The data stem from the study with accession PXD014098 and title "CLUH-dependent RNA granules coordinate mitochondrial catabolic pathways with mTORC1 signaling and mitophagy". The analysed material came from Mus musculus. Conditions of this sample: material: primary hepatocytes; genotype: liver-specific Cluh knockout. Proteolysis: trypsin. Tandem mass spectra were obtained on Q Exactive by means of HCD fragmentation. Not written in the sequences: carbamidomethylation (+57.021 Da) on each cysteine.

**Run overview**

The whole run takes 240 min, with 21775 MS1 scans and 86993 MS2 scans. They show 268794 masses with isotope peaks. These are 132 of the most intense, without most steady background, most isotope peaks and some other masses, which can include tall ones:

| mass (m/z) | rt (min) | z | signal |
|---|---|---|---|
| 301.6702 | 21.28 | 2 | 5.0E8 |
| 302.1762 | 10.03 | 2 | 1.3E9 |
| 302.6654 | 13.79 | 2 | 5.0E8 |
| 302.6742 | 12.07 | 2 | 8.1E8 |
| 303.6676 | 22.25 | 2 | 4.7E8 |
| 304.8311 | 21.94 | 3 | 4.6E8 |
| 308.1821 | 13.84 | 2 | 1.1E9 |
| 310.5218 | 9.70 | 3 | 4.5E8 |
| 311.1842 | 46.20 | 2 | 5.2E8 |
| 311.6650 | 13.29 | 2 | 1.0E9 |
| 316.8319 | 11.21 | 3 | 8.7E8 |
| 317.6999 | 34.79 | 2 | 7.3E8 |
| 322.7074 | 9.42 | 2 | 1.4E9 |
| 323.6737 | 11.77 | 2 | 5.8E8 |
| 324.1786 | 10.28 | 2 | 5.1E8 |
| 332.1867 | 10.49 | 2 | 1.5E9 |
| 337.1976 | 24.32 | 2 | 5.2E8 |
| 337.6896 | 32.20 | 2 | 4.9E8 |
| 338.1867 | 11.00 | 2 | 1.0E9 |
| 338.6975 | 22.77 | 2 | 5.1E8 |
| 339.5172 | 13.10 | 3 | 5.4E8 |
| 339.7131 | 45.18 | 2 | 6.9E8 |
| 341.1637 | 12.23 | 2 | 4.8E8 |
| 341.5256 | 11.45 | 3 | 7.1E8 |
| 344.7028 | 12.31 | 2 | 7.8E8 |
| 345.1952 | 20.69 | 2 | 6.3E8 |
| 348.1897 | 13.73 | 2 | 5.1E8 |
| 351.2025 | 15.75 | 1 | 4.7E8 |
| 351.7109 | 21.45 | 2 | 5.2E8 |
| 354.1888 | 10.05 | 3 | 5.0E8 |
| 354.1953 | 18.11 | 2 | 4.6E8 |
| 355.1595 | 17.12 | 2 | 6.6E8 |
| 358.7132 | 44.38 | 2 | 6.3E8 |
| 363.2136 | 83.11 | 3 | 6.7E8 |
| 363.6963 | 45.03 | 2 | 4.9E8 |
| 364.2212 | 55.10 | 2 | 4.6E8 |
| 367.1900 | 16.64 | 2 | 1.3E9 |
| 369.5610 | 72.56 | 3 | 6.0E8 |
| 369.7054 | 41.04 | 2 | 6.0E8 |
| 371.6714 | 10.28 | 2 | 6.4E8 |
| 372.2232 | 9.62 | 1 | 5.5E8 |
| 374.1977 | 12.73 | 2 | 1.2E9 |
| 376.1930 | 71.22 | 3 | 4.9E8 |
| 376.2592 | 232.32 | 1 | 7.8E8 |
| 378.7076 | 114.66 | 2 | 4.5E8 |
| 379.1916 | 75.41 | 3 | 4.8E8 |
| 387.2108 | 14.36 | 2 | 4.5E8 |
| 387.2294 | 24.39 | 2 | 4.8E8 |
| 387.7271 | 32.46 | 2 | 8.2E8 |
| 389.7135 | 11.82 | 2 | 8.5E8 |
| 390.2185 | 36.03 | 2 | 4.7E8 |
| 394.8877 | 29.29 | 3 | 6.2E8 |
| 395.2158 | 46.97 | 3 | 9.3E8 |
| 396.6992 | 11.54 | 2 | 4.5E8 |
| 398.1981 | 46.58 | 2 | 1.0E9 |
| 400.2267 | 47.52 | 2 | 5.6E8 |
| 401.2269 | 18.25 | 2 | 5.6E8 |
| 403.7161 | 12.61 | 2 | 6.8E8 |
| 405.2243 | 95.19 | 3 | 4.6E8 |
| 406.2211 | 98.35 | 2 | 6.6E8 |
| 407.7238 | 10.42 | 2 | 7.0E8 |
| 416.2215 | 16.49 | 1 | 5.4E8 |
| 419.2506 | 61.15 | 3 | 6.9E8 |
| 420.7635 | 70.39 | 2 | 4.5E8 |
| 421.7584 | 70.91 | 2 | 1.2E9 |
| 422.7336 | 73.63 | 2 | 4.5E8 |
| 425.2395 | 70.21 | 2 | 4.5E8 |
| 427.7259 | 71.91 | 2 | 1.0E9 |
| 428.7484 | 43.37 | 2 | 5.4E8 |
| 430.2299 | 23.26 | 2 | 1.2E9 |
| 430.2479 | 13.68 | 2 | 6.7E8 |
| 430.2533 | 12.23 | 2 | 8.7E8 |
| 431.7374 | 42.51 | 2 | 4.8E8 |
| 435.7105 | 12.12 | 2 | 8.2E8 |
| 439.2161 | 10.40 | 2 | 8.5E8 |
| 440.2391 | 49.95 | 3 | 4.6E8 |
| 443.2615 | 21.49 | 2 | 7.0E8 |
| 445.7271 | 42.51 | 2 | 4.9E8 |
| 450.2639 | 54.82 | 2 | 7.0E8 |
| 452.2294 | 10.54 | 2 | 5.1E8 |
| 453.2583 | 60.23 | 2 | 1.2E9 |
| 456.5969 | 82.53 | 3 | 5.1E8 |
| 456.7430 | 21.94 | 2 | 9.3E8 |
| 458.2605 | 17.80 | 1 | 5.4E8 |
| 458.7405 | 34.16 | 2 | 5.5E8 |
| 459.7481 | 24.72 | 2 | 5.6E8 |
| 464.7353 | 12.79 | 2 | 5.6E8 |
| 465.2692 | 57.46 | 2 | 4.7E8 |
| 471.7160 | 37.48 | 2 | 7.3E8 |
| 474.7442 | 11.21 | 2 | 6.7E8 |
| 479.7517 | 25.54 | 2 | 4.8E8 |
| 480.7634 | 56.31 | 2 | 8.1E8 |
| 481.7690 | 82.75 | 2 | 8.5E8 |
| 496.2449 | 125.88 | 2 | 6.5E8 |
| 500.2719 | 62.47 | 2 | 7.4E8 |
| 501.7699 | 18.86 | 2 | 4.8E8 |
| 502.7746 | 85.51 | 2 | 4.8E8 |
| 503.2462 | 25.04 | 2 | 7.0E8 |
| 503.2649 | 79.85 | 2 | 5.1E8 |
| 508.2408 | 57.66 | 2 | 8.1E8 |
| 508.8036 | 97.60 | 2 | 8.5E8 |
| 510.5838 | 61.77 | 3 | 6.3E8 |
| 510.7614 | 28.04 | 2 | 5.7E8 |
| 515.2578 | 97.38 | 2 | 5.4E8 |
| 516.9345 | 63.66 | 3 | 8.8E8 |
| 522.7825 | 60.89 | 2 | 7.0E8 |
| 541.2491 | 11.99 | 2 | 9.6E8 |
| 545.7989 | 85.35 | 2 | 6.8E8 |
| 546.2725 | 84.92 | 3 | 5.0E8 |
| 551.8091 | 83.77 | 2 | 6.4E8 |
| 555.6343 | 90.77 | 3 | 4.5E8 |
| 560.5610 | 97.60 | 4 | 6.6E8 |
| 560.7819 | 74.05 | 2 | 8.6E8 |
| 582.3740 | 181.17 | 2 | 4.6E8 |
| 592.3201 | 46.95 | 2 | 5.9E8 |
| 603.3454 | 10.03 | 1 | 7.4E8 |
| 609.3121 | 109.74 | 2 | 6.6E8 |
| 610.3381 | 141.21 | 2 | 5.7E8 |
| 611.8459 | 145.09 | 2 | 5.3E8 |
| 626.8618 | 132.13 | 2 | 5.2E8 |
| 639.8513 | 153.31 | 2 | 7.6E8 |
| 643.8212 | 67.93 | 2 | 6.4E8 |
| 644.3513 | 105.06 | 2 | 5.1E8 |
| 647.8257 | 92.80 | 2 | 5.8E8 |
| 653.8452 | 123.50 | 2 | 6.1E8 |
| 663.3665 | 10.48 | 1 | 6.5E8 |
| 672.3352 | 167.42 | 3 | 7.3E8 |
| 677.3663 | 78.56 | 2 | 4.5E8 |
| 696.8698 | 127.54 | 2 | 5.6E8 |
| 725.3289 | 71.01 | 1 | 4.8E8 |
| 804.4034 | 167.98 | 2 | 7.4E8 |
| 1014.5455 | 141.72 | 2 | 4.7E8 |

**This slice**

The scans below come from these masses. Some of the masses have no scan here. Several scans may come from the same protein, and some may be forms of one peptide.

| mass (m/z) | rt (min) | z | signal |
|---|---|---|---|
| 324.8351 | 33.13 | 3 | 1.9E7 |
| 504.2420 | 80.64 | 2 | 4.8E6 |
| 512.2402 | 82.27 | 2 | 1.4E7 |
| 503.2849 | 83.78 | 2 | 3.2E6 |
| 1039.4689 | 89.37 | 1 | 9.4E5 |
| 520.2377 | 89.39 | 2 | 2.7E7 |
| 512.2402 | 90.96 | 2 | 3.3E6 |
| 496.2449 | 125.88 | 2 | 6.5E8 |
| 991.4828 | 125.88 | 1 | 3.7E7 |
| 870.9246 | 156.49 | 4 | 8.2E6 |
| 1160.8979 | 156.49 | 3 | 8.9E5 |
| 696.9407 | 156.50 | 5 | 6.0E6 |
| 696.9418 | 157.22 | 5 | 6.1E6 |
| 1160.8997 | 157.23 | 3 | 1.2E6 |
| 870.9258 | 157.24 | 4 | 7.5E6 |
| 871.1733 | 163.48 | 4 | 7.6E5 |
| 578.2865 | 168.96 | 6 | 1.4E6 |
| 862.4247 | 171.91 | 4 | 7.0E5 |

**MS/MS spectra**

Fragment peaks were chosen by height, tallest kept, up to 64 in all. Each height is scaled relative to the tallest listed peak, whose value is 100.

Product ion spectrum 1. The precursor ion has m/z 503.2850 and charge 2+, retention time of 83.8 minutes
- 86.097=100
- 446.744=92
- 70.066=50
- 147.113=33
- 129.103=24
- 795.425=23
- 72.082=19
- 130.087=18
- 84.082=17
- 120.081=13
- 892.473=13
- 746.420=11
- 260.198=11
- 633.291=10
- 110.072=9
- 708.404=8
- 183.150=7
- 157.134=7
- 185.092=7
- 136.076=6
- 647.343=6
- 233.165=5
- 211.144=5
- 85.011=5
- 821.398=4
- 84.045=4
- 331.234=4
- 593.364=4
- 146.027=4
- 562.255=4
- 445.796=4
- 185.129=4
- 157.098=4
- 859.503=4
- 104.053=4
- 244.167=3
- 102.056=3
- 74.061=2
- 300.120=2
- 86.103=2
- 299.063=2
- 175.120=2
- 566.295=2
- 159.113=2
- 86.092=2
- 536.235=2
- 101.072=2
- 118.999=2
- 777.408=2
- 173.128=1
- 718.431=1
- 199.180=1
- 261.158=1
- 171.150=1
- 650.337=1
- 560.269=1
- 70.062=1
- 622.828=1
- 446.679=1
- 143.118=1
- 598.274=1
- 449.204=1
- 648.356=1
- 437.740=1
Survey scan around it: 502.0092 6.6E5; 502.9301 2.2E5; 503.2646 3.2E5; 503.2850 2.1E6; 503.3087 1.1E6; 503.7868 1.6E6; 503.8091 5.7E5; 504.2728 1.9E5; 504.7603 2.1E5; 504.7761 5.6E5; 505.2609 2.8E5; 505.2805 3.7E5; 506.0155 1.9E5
Candidates, best first:
  IPSDYVAIK | 0.99
From: Carbamoyl-phosphate synthase [ammonia], mitochondrial (Cps1, Q8C196)
Marked peaks: {"70.07": "immonium P", "72.08": "immonium V", "84.08": "immonium K-NH3", "86.10": "immonium L/I", "129.10": "y1-H2O", "130.09": "y1-NH3", "136.08": "immonium Y", "147.11": "y1", "157.10": "internal PS-CO", "157.13": "internal AI-CO", "183.15": "a2", "185.09": "internal PS", "185.13": "internal AI", "211.14": "b2", "260.20": "y2", "300.12": "internal PSD", "331.23": "y3", "437.74": "y8-H2O(2+)", "446.74": "y8(2+)", "449.20": "internal DYVA", "562.26": "internal PSDYV", "593.36": "y5", "633.29": "internal PSDYVA", "777.41": "y7-H2O", "795.43": "y7", "892.47": "y8"}

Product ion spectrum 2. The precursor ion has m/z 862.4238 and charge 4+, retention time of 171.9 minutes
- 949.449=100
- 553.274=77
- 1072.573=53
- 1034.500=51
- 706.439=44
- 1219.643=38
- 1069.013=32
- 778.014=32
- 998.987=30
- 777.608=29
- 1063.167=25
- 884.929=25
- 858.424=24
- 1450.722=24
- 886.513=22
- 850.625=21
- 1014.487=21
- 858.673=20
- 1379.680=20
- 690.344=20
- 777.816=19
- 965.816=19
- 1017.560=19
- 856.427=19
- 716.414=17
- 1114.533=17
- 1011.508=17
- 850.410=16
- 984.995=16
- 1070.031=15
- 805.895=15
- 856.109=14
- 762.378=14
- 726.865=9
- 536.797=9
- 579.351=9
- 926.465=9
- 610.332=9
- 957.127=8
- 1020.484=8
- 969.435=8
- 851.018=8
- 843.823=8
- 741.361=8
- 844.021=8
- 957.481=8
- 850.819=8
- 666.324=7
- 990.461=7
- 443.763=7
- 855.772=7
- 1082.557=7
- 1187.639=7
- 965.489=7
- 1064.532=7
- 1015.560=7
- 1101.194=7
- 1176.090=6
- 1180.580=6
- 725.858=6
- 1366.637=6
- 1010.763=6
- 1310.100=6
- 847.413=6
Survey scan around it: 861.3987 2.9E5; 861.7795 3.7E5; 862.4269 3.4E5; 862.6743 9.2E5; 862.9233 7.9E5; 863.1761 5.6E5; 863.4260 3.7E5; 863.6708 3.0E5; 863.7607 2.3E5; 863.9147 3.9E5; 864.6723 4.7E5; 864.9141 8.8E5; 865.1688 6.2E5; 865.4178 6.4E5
Candidates, best first:
  LRDAD[Dehydrated]PILRCEMASTGEVACFGEGIHTAFLK | 0.45
  LRD[Dehydrated]ADPILRCEMASTGEVACFGEGIHTAFLK | 0.40
  other | 0.15
The peaks do not settle the modification site.
From: Carbamoyl-phosphate synthase [ammonia], mitochondrial (Cps1, Q8C196)
Marked peaks (first sequence): {"443.76": "y8(2+)", "536.80": "y10(2+)", "553.27": "b5", "579.35": "y5", "610.33": "y11(2+)", "666.32": "b18(3+)", "690.34": "y12(2+)", "716.41": "y6", "725.86": "y13(2+)", "726.87": "b12(2+)", "762.38": "b13(2+)", "805.90": "b14(2+)", "847.41": "b15-H2O(2+)", "856.43": "b15(2+)", "884.93": "b16(2+)", "886.51": "y8", "949.45": "b17(2+)", "965.49": "y26(3+)", "965.82": "y26(3+) isotope", "990.46": "b27(3+)", "998.99": "b18(2+)", "1015.56": "y9", "1034.50": "b19(2+)", "1063.17": "b29(3+)", "1072.57": "y10", "1114.53": "b20(2+)", "1219.64": "y11", "1379.68": "y12", "1450.72": "y13"}

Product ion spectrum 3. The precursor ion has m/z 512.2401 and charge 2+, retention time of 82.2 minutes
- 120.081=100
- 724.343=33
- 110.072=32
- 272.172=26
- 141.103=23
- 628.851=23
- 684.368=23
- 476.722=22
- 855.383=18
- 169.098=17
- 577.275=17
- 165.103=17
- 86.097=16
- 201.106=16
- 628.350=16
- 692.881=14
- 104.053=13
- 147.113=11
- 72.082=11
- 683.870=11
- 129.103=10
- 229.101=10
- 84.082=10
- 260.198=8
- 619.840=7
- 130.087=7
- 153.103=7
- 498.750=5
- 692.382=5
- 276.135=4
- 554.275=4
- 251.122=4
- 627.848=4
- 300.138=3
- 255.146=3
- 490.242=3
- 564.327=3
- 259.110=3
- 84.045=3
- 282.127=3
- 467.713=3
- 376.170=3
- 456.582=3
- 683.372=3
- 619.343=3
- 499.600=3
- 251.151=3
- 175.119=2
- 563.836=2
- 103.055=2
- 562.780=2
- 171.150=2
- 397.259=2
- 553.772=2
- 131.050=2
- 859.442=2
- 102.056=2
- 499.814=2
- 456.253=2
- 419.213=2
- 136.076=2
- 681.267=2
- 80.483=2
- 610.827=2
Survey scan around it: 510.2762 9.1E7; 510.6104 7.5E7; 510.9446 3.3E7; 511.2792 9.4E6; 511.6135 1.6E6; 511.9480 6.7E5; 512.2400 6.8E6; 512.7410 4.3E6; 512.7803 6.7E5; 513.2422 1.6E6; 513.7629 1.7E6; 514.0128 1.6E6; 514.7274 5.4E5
Candidates, best first:
  APMFSW[Dioxidation]PR | 0.90
From: Carbamoyl-phosphate synthase [ammonia], mitochondrial (Cps1, Q8C196)
Marked peaks: {"104.05": "immonium M", "120.08": "immonium F", "141.10": "a2", "169.10": "b2", "175.12": "y1", "201.11": "internal PM-CO", "229.10": "internal PM", "255.15": "y2-NH3", "272.17": "y2", "282.13": "b3-H2O", "300.14": "b3", "376.17": "internal PMF", "467.71": "y7-H2O(2+)", "476.72": "y7(2+)", "490.24": "y3", "577.28": "y4", "681.27": "internal PMFSW[Dioxidation]", "724.34": "y5", "855.38": "y6"}

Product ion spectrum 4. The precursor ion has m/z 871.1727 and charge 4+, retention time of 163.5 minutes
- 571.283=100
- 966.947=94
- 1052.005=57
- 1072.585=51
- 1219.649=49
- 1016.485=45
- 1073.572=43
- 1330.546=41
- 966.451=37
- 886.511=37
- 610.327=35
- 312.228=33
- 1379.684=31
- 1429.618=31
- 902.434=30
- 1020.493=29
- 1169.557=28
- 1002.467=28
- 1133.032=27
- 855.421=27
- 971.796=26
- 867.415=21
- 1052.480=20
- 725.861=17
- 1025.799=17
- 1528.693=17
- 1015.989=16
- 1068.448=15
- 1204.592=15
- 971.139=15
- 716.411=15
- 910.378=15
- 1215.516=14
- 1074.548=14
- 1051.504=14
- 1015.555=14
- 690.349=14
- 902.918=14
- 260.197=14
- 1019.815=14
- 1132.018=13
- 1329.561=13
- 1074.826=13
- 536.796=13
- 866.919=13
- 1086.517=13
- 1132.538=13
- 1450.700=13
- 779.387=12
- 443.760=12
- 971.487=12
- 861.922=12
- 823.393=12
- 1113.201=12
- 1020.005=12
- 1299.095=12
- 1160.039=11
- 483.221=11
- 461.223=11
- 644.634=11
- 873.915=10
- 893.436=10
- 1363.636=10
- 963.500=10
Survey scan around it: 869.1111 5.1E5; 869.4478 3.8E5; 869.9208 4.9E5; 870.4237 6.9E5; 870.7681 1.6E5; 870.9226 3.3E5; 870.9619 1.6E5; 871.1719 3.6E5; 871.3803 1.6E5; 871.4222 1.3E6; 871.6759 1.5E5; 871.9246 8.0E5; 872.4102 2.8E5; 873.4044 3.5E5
Candidates, best first: none found

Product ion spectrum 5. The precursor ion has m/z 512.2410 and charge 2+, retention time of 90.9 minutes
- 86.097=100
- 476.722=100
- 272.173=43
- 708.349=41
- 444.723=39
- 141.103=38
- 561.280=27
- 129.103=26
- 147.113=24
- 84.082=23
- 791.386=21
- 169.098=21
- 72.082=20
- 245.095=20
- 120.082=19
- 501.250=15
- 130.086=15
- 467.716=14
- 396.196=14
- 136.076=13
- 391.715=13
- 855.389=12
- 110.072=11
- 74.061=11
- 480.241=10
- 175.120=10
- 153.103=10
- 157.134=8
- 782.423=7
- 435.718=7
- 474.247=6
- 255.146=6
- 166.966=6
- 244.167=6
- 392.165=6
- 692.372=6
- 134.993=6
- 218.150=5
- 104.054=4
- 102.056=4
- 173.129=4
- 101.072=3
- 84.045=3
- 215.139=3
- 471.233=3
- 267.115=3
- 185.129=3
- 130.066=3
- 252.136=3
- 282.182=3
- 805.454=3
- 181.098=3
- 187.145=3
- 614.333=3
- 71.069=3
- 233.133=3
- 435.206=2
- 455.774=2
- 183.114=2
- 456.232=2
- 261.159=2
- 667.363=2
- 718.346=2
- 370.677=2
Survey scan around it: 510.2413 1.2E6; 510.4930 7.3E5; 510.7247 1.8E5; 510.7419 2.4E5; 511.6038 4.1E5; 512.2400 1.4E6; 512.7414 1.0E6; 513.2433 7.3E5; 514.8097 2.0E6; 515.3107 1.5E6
Same precursor as scan 3, but 9 min later. A modification may sit on another residue here, which would move the fragments between the two sites. Recurring here: scan 3's b2, y1, y2, y6 and y7(2+).
Candidates, best first:
  APM[Oxidation]FSW[Oxidation]PR | 0.75
  other | 0.25
From: Carbamoyl-phosphate synthase [ammonia], mitochondrial (Cps1, Q8C196), if the peptide is right
Marked peaks: {"104.05": "immonium M", "120.08": "immonium F", "141.10": "a2", "169.10": "b2", "175.12": "y1", "245.10": "internal PM[Oxidation]", "252.14": "b3-CH4SO", "255.15": "y2-NH3", "272.17": "y2", "392.17": "internal PM[Oxidation]F", "444.72": "y7-CH4SO(2+)", "467.72": "y7-H2O(2+)", "474.25": "y3", "476.72": "y7(2+)", "480.24": "precursor-CH4SO(2+)", "561.28": "y4", "708.35": "y5", "791.39": "y6-CH4SO", "855.39": "y6"}

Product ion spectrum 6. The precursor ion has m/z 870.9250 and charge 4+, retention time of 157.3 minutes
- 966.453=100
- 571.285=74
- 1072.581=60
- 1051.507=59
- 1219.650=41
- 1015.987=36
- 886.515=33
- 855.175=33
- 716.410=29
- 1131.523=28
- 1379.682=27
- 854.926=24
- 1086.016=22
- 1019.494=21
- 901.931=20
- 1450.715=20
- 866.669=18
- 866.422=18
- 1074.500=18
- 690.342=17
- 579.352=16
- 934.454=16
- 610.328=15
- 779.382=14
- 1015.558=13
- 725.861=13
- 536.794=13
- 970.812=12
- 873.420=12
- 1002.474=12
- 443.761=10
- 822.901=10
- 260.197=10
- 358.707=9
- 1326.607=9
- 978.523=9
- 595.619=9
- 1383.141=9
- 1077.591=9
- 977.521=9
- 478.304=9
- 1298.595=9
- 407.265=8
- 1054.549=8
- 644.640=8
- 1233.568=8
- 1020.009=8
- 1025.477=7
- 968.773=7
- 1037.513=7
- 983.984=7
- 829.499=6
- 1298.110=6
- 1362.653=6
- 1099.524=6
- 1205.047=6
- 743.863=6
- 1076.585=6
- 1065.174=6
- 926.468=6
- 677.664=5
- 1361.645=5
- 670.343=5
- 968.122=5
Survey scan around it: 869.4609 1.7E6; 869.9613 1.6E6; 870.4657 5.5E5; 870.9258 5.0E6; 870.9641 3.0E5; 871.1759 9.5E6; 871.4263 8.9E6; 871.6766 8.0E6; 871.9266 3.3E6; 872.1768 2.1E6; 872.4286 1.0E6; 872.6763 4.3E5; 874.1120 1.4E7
Candidates, best first:
  LRDADPILRCEM[Oxidation]ASTGEVACFGEGIHTAFLK | 0.99
From: Carbamoyl-phosphate synthase [ammonia], mitochondrial (Cps1, Q8C196)
Marked peaks: {"260.20": "y2", "358.71": "y6(2+)", "407.27": "y3", "443.76": "y8(2+)", "478.30": "y4", "536.79": "y10(2+)", "571.29": "b5", "579.35": "y5", "610.33": "y11(2+)", "644.64": "b17(3+)", "670.34": "b11(2+)", "677.66": "b18(3+)", "690.34": "y12(2+)", "716.41": "y6", "725.86": "y13(2+)", "743.86": "b12(2+)", "779.38": "b13(2+)", "822.90": "b14(2+)", "829.50": "y7", "854.93": "precursor-CH4SO(4+)", "855.18": "precursor-CH4SO(4+) isotope", "866.42": "precursor-H2O(4+)", "866.67": "precursor-NH3(4+)", "873.42": "b15(2+)", "886.52": "y8", "901.93": "b16(2+)", "966.45": "b17(2+)", "968.12": "b26(3+)", "970.81": "y26(3+)", "1015.56": "y9", "1015.99": "b18(2+)", "1025.48": "b28(3+)", "1051.51": "b19(2+)", "1072.58": "y10", "1074.50": "b29(3+)", "1131.52": "b20(2+)", "1205.05": "b21(2+)", "1219.65": "y11", "1233.57": "b22(2+)", "1326.61": "b24(2+)", "1362.65": "y12-NH3", "1379.68": "y12", "1383.14": "b25(2+)", "1450.72": "y13"}

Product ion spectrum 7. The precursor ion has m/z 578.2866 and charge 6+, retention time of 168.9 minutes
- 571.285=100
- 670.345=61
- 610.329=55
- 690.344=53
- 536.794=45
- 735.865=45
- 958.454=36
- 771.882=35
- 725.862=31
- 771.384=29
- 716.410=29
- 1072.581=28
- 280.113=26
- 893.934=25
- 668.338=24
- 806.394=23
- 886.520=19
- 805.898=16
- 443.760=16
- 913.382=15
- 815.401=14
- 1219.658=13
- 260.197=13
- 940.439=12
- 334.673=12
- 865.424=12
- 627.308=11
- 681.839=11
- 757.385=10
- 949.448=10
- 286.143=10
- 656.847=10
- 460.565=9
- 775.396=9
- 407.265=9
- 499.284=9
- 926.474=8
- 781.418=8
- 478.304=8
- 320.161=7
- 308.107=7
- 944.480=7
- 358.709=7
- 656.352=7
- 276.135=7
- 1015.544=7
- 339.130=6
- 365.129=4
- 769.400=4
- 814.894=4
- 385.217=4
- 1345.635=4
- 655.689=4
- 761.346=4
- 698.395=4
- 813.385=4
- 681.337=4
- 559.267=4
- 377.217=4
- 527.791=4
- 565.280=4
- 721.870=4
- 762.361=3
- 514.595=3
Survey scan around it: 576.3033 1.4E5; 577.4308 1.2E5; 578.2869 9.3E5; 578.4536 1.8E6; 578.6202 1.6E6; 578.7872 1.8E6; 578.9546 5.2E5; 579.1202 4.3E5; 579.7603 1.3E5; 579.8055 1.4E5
Relative to scan 6, this peptide measures about 15.99 Da lighter. Recurring here: scan 6's y8, y8(2+), y10, y10(2+), y11, y11(2+), y12(2+) and y13(2+). Shifted by that mass, divided by the ion's charge: scan 6's b12(2+) to 735.87, b13(2+) to 771.38, b14(2+) to 814.89, b15(2+) to 865.42, b16(2+) to 893.93.
Candidates, best first:
  LRDADPILRCEMASTGEVACFGEGIHTAFLK | 0.99
From: Carbamoyl-phosphate synthase [ammonia], mitochondrial (Cps1, Q8C196)
Marked peaks: {"260.20": "y2", "280.11": "internal CF-CO", "286.14": "b5(2+)", "308.11": "internal CF", "320.16": "internal TAF", "334.67": "b6(2+)", "358.71": "y6(2+)", "365.13": "internal CFG", "385.22": "b3", "407.27": "y3", "443.76": "y8(2+)", "460.57": "y12(3+)", "478.30": "y4", "514.60": "b13(3+)", "527.79": "y10-H2O(2+)", "536.79": "y10(2+)", "559.27": "internal LRCE", "571.29": "b5", "610.33": "y11(2+)", "668.34": "b6", "670.35": "b11(2+)", "681.34": "y12-H2O(2+)", "690.34": "y12(2+)", "698.40": "y6-H2O", "716.41": "y6", "725.86": "y13(2+)", "735.87": "b12(2+)", "769.40": "internal PILRCE", "771.38": "b13(2+)", "771.88": "b13(2+) isotope", "775.40": "y14(2+)", "781.42": "b7", "805.90": "b14-H2O(2+)", "806.39": "b14-NH3(2+)", "814.89": "b14(2+)", "865.42": "b15(2+)", "886.52": "y8", "893.93": "b16(2+)", "949.45": "b17-H2O(2+)", "958.45": "b17(2+)", "1072.58": "y10", "1219.66": "y11"}

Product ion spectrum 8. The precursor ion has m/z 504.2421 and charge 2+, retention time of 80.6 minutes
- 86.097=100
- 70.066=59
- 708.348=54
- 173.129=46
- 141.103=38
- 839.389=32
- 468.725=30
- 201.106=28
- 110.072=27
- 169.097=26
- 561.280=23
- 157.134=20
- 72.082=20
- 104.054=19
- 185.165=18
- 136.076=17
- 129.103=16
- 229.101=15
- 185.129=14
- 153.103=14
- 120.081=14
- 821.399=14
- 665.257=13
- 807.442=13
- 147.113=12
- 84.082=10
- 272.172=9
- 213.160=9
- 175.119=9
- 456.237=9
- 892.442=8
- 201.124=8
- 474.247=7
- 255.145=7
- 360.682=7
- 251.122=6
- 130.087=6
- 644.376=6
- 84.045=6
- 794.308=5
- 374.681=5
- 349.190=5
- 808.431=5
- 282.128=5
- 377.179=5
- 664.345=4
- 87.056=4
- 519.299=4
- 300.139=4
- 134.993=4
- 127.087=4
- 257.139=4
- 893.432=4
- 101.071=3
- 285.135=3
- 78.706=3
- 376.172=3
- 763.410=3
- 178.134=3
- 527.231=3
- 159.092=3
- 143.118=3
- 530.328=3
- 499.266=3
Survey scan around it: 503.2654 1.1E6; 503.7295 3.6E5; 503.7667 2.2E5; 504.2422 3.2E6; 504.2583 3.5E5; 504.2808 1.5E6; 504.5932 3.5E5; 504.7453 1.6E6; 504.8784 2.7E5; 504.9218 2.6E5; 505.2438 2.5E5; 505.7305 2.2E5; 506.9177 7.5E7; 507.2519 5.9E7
Against scan 3, the neutral mass is about 16.00 Da lighter. Shared peaks include that scan's b2, b3, y1 and y2. Moved by the same mass, divided by the ion's charge: that scan's y3 to 474.25, y4 to 561.28, y5 to 708.35, y6 to 839.39, y7(2+) to 468.73.
Candidates, best first:
  APMFSW[Oxidation]PR | 0.75
  other | 0.25
From: Carbamoyl-phosphate synthase [ammonia], mitochondrial (Cps1, Q8C196), if the peptide is right
Marked peaks: {"70.07": "immonium P", "104.05": "immonium M", "120.08": "immonium F", "141.10": "a2", "159.09": "immonium W", "169.10": "b2", "175.12": "y1", "255.15": "y2-NH3", "272.17": "y2", "282.13": "b3-H2O", "300.14": "b3", "376.17": "internal PMF", "456.24": "y3-H2O", "468.73": "y7(2+)", "474.25": "y3", "561.28": "y4", "708.35": "y5", "839.39": "y6"}

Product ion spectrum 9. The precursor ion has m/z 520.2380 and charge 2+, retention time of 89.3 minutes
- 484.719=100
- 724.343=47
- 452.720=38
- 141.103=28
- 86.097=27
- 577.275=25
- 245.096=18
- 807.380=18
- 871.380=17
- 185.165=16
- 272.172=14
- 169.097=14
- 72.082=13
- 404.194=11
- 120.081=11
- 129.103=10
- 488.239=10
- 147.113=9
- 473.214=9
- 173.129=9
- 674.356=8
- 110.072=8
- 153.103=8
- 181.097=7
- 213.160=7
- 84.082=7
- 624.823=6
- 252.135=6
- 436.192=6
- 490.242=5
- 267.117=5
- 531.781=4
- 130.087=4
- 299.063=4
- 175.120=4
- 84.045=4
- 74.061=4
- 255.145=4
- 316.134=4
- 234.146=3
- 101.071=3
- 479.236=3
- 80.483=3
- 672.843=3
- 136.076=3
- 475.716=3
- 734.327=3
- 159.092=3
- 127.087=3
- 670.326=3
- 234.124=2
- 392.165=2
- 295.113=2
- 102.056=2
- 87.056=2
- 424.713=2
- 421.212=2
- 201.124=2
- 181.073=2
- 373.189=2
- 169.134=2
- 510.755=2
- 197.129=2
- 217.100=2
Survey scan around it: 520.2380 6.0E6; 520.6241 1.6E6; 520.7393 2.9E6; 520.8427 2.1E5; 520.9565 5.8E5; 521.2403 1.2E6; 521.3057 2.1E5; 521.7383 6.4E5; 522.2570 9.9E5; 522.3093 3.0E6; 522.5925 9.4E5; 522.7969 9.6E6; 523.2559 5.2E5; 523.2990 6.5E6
Compared with scan 3, the neutral mass is about 16.00 Da heavier. Shared peaks include scan 3's b2, y1, y2, y3, y4 and y5. Shifted by that mass, divided by the ion's charge: scan 3's b3 to 316.13, y6 to 871.38, y7(2+) to 484.72.
Candidates, best first:
  APM[Oxidation]FSW[Dioxidation]PR | 0.90
From: Carbamoyl-phosphate synthase [ammonia], mitochondrial (Cps1, Q8C196)
Marked peaks: {"120.08": "immonium F", "141.10": "a2", "159.09": "immonium W", "169.10": "b2", "175.12": "y1", "217.10": "internal PM[Oxidation]-CO", "245.10": "internal PM[Oxidation]", "252.14": "b3-CH4SO", "255.15": "y2-NH3", "267.12": "internal M[Oxidation]F-CO", "272.17": "y2", "295.11": "internal M[Oxidation]F", "316.13": "b3", "392.17": "internal PM[Oxidation]F", "404.19": "y6-CH4SO(2+)", "436.19": "y6(2+)", "452.72": "y7-CH4SO(2+)", "473.21": "y3-NH3", "475.72": "y7-H2O(2+)", "484.72": "y7(2+)", "488.24": "precursor-CH4SO(2+)", "490.24": "y3", "577.28": "y4", "724.34": "y5", "807.38": "y6-CH4SO", "871.38": "y6"}

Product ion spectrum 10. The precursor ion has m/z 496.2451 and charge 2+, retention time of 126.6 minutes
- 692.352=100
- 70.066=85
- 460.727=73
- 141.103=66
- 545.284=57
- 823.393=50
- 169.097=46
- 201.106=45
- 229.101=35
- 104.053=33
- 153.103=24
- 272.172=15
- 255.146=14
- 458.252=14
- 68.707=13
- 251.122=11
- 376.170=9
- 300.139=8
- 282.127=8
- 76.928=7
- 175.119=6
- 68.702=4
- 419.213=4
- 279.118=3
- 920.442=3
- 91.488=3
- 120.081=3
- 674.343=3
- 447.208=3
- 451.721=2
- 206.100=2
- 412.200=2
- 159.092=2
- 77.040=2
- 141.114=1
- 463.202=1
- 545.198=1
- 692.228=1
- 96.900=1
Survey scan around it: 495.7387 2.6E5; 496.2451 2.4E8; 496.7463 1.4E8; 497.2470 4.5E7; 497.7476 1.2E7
Relative to scan 3, this peptide measures about 31.99 Da lighter. Shared peaks include that scan's b2, b3, y1 and y2. Moved by the same mass, divided by the ion's charge: scan 3's y3 to 458.25, y4 to 545.28, y5 to 692.35, y6 to 823.39, y7(2+) to 460.73.
Candidates, best first:
  APMFSWPR | 0.99
From: Carbamoyl-phosphate synthase [ammonia], mitochondrial (Cps1, Q8C196)
Marked peaks: {"70.07": "immonium P", "104.05": "immonium M", "120.08": "immonium F", "141.10": "a2", "159.09": "immonium W", "169.10": "b2", "175.12": "y1", "201.11": "internal PM-CO", "229.10": "internal PM", "251.12": "internal MF-CO", "255.15": "y2-NH3", "272.17": "y2", "279.12": "internal MF", "282.13": "b3-H2O", "300.14": "b3", "376.17": "internal PMF", "412.20": "y6(2+)", "419.21": "a4", "447.21": "b4", "451.72": "y7-H2O(2+)", "458.25": "y3", "460.73": "y7(2+)", "463.20": "internal PMFS", "545.28": "y4", "674.34": "y5-H2O", "692.35": "y5", "823.39": "y6", "920.44": "y7"}

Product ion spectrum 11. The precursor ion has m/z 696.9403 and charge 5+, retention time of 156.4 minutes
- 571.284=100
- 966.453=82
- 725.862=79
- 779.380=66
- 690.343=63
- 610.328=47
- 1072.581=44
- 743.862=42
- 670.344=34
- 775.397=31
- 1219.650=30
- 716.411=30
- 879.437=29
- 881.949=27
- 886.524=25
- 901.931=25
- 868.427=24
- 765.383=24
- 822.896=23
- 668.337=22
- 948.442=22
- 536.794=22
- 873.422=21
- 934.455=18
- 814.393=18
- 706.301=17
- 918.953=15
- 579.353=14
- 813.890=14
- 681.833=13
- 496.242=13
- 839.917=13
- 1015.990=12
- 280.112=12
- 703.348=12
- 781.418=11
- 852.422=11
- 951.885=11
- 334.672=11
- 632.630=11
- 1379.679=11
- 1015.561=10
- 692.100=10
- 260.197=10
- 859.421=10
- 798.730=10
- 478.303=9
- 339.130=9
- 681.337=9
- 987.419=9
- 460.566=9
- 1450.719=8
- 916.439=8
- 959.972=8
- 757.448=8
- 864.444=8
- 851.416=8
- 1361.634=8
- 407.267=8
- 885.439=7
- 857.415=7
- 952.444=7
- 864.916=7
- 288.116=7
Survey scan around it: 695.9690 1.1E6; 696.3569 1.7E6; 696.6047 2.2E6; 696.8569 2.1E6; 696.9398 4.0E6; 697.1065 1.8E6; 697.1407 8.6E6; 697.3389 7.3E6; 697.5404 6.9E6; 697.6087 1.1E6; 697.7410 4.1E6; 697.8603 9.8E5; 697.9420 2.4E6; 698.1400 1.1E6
The same neutral mass as scan 6, in a different charge state. The peaks in common include scan 6's y10, y10(2+), y11, y11(2+), y12, y12(2+), y13 and y13(2+).
Candidates, best first:
  LRDADPILRCEM[Oxidation]ASTGEVACFGEGIHTAFLK | 0.99
From: Carbamoyl-phosphate synthase [ammonia], mitochondrial (Cps1, Q8C196)
Marked peaks: {"260.20": "y2", "334.67": "b6(2+)", "407.27": "y3", "460.57": "y12(3+)", "478.30": "y4", "496.24": "b12(3+)", "536.79": "y10(2+)", "571.28": "b5", "579.35": "y5", "610.33": "y11(2+)", "668.34": "b6", "670.34": "b11(2+)", "681.34": "y12-H2O(2+)", "681.83": "y12-NH3(2+)", "690.34": "y12(2+)", "716.41": "y6", "725.86": "y13(2+)", "743.86": "b12(2+)", "775.40": "y14(2+)", "779.38": "b13(2+)", "781.42": "b7", "813.89": "b14-H2O(2+)", "814.39": "b14-H2O(2+) isotope", "822.90": "b14(2+)", "839.92": "y15(2+)", "859.42": "y16-H2O(2+)", "868.43": "y16(2+)", "873.42": "b15(2+)", "886.52": "y8", "901.93": "b16(2+)", "918.95": "y17(2+)", "966.45": "b17(2+)", "1015.56": "y9", "1015.99": "b18(2+)", "1072.58": "y10", "1219.65": "y11", "1379.68": "y12", "1450.72": "y13"}

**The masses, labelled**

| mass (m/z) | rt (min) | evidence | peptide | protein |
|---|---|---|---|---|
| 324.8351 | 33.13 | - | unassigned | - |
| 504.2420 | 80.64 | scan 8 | APMFSW[Oxidation]PR (uncertain) | Cps1, if the peptide is right |
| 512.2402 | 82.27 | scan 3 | APMFSW[Dioxidation]PR | Cps1 |
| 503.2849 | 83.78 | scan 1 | IPSDYVAIK | Cps1 |
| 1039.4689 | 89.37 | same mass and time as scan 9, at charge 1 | APM[Oxidation]FSW[Dioxidation]PR | Cps1 |
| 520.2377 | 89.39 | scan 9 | APM[Oxidation]FSW[Dioxidation]PR | Cps1 |
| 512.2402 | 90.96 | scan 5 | APM[Oxidation]FSW[Oxidation]PR (uncertain) | Cps1, if the peptide is right |
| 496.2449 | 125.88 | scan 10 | APMFSWPR | Cps1 |
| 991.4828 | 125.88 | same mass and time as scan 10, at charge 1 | APMFSWPR | Cps1 |
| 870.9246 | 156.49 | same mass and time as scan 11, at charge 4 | LRDADPILRCEM[Oxidation]ASTGEVACFGEGIHTAFLK | Cps1 |
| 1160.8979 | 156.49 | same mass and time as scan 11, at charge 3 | LRDADPILRCEM[Oxidation]ASTGEVACFGEGIHTAFLK | Cps1 |
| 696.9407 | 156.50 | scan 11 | LRDADPILRCEM[Oxidation]ASTGEVACFGEGIHTAFLK | Cps1 |
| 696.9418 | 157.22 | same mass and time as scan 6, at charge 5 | LRDADPILRCEM[Oxidation]ASTGEVACFGEGIHTAFLK | Cps1 |
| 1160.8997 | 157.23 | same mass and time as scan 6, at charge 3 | LRDADPILRCEM[Oxidation]ASTGEVACFGEGIHTAFLK | Cps1 |
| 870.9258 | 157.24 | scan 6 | LRDADPILRCEM[Oxidation]ASTGEVACFGEGIHTAFLK | Cps1 |
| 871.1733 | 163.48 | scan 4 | unassigned | - |
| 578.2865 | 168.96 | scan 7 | LRDADPILRCEMASTGEVACFGEGIHTAFLK | Cps1 |
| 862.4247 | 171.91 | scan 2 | LRDAD[Dehydrated]PILRCEMASTGEVACFGEGIHTAFLK (site uncertain) | Cps1 |

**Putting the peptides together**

- Scans 1, 2, 3, 6, 7, 9, 10 and 11: 3 peptides of Carbamoyl-phosphate synthase [ammonia], mitochondrial (Cps1, Q8C196). These scans cover residues 1301-1348 of its 1500 residues. Scans 5 and 8 may belong here too.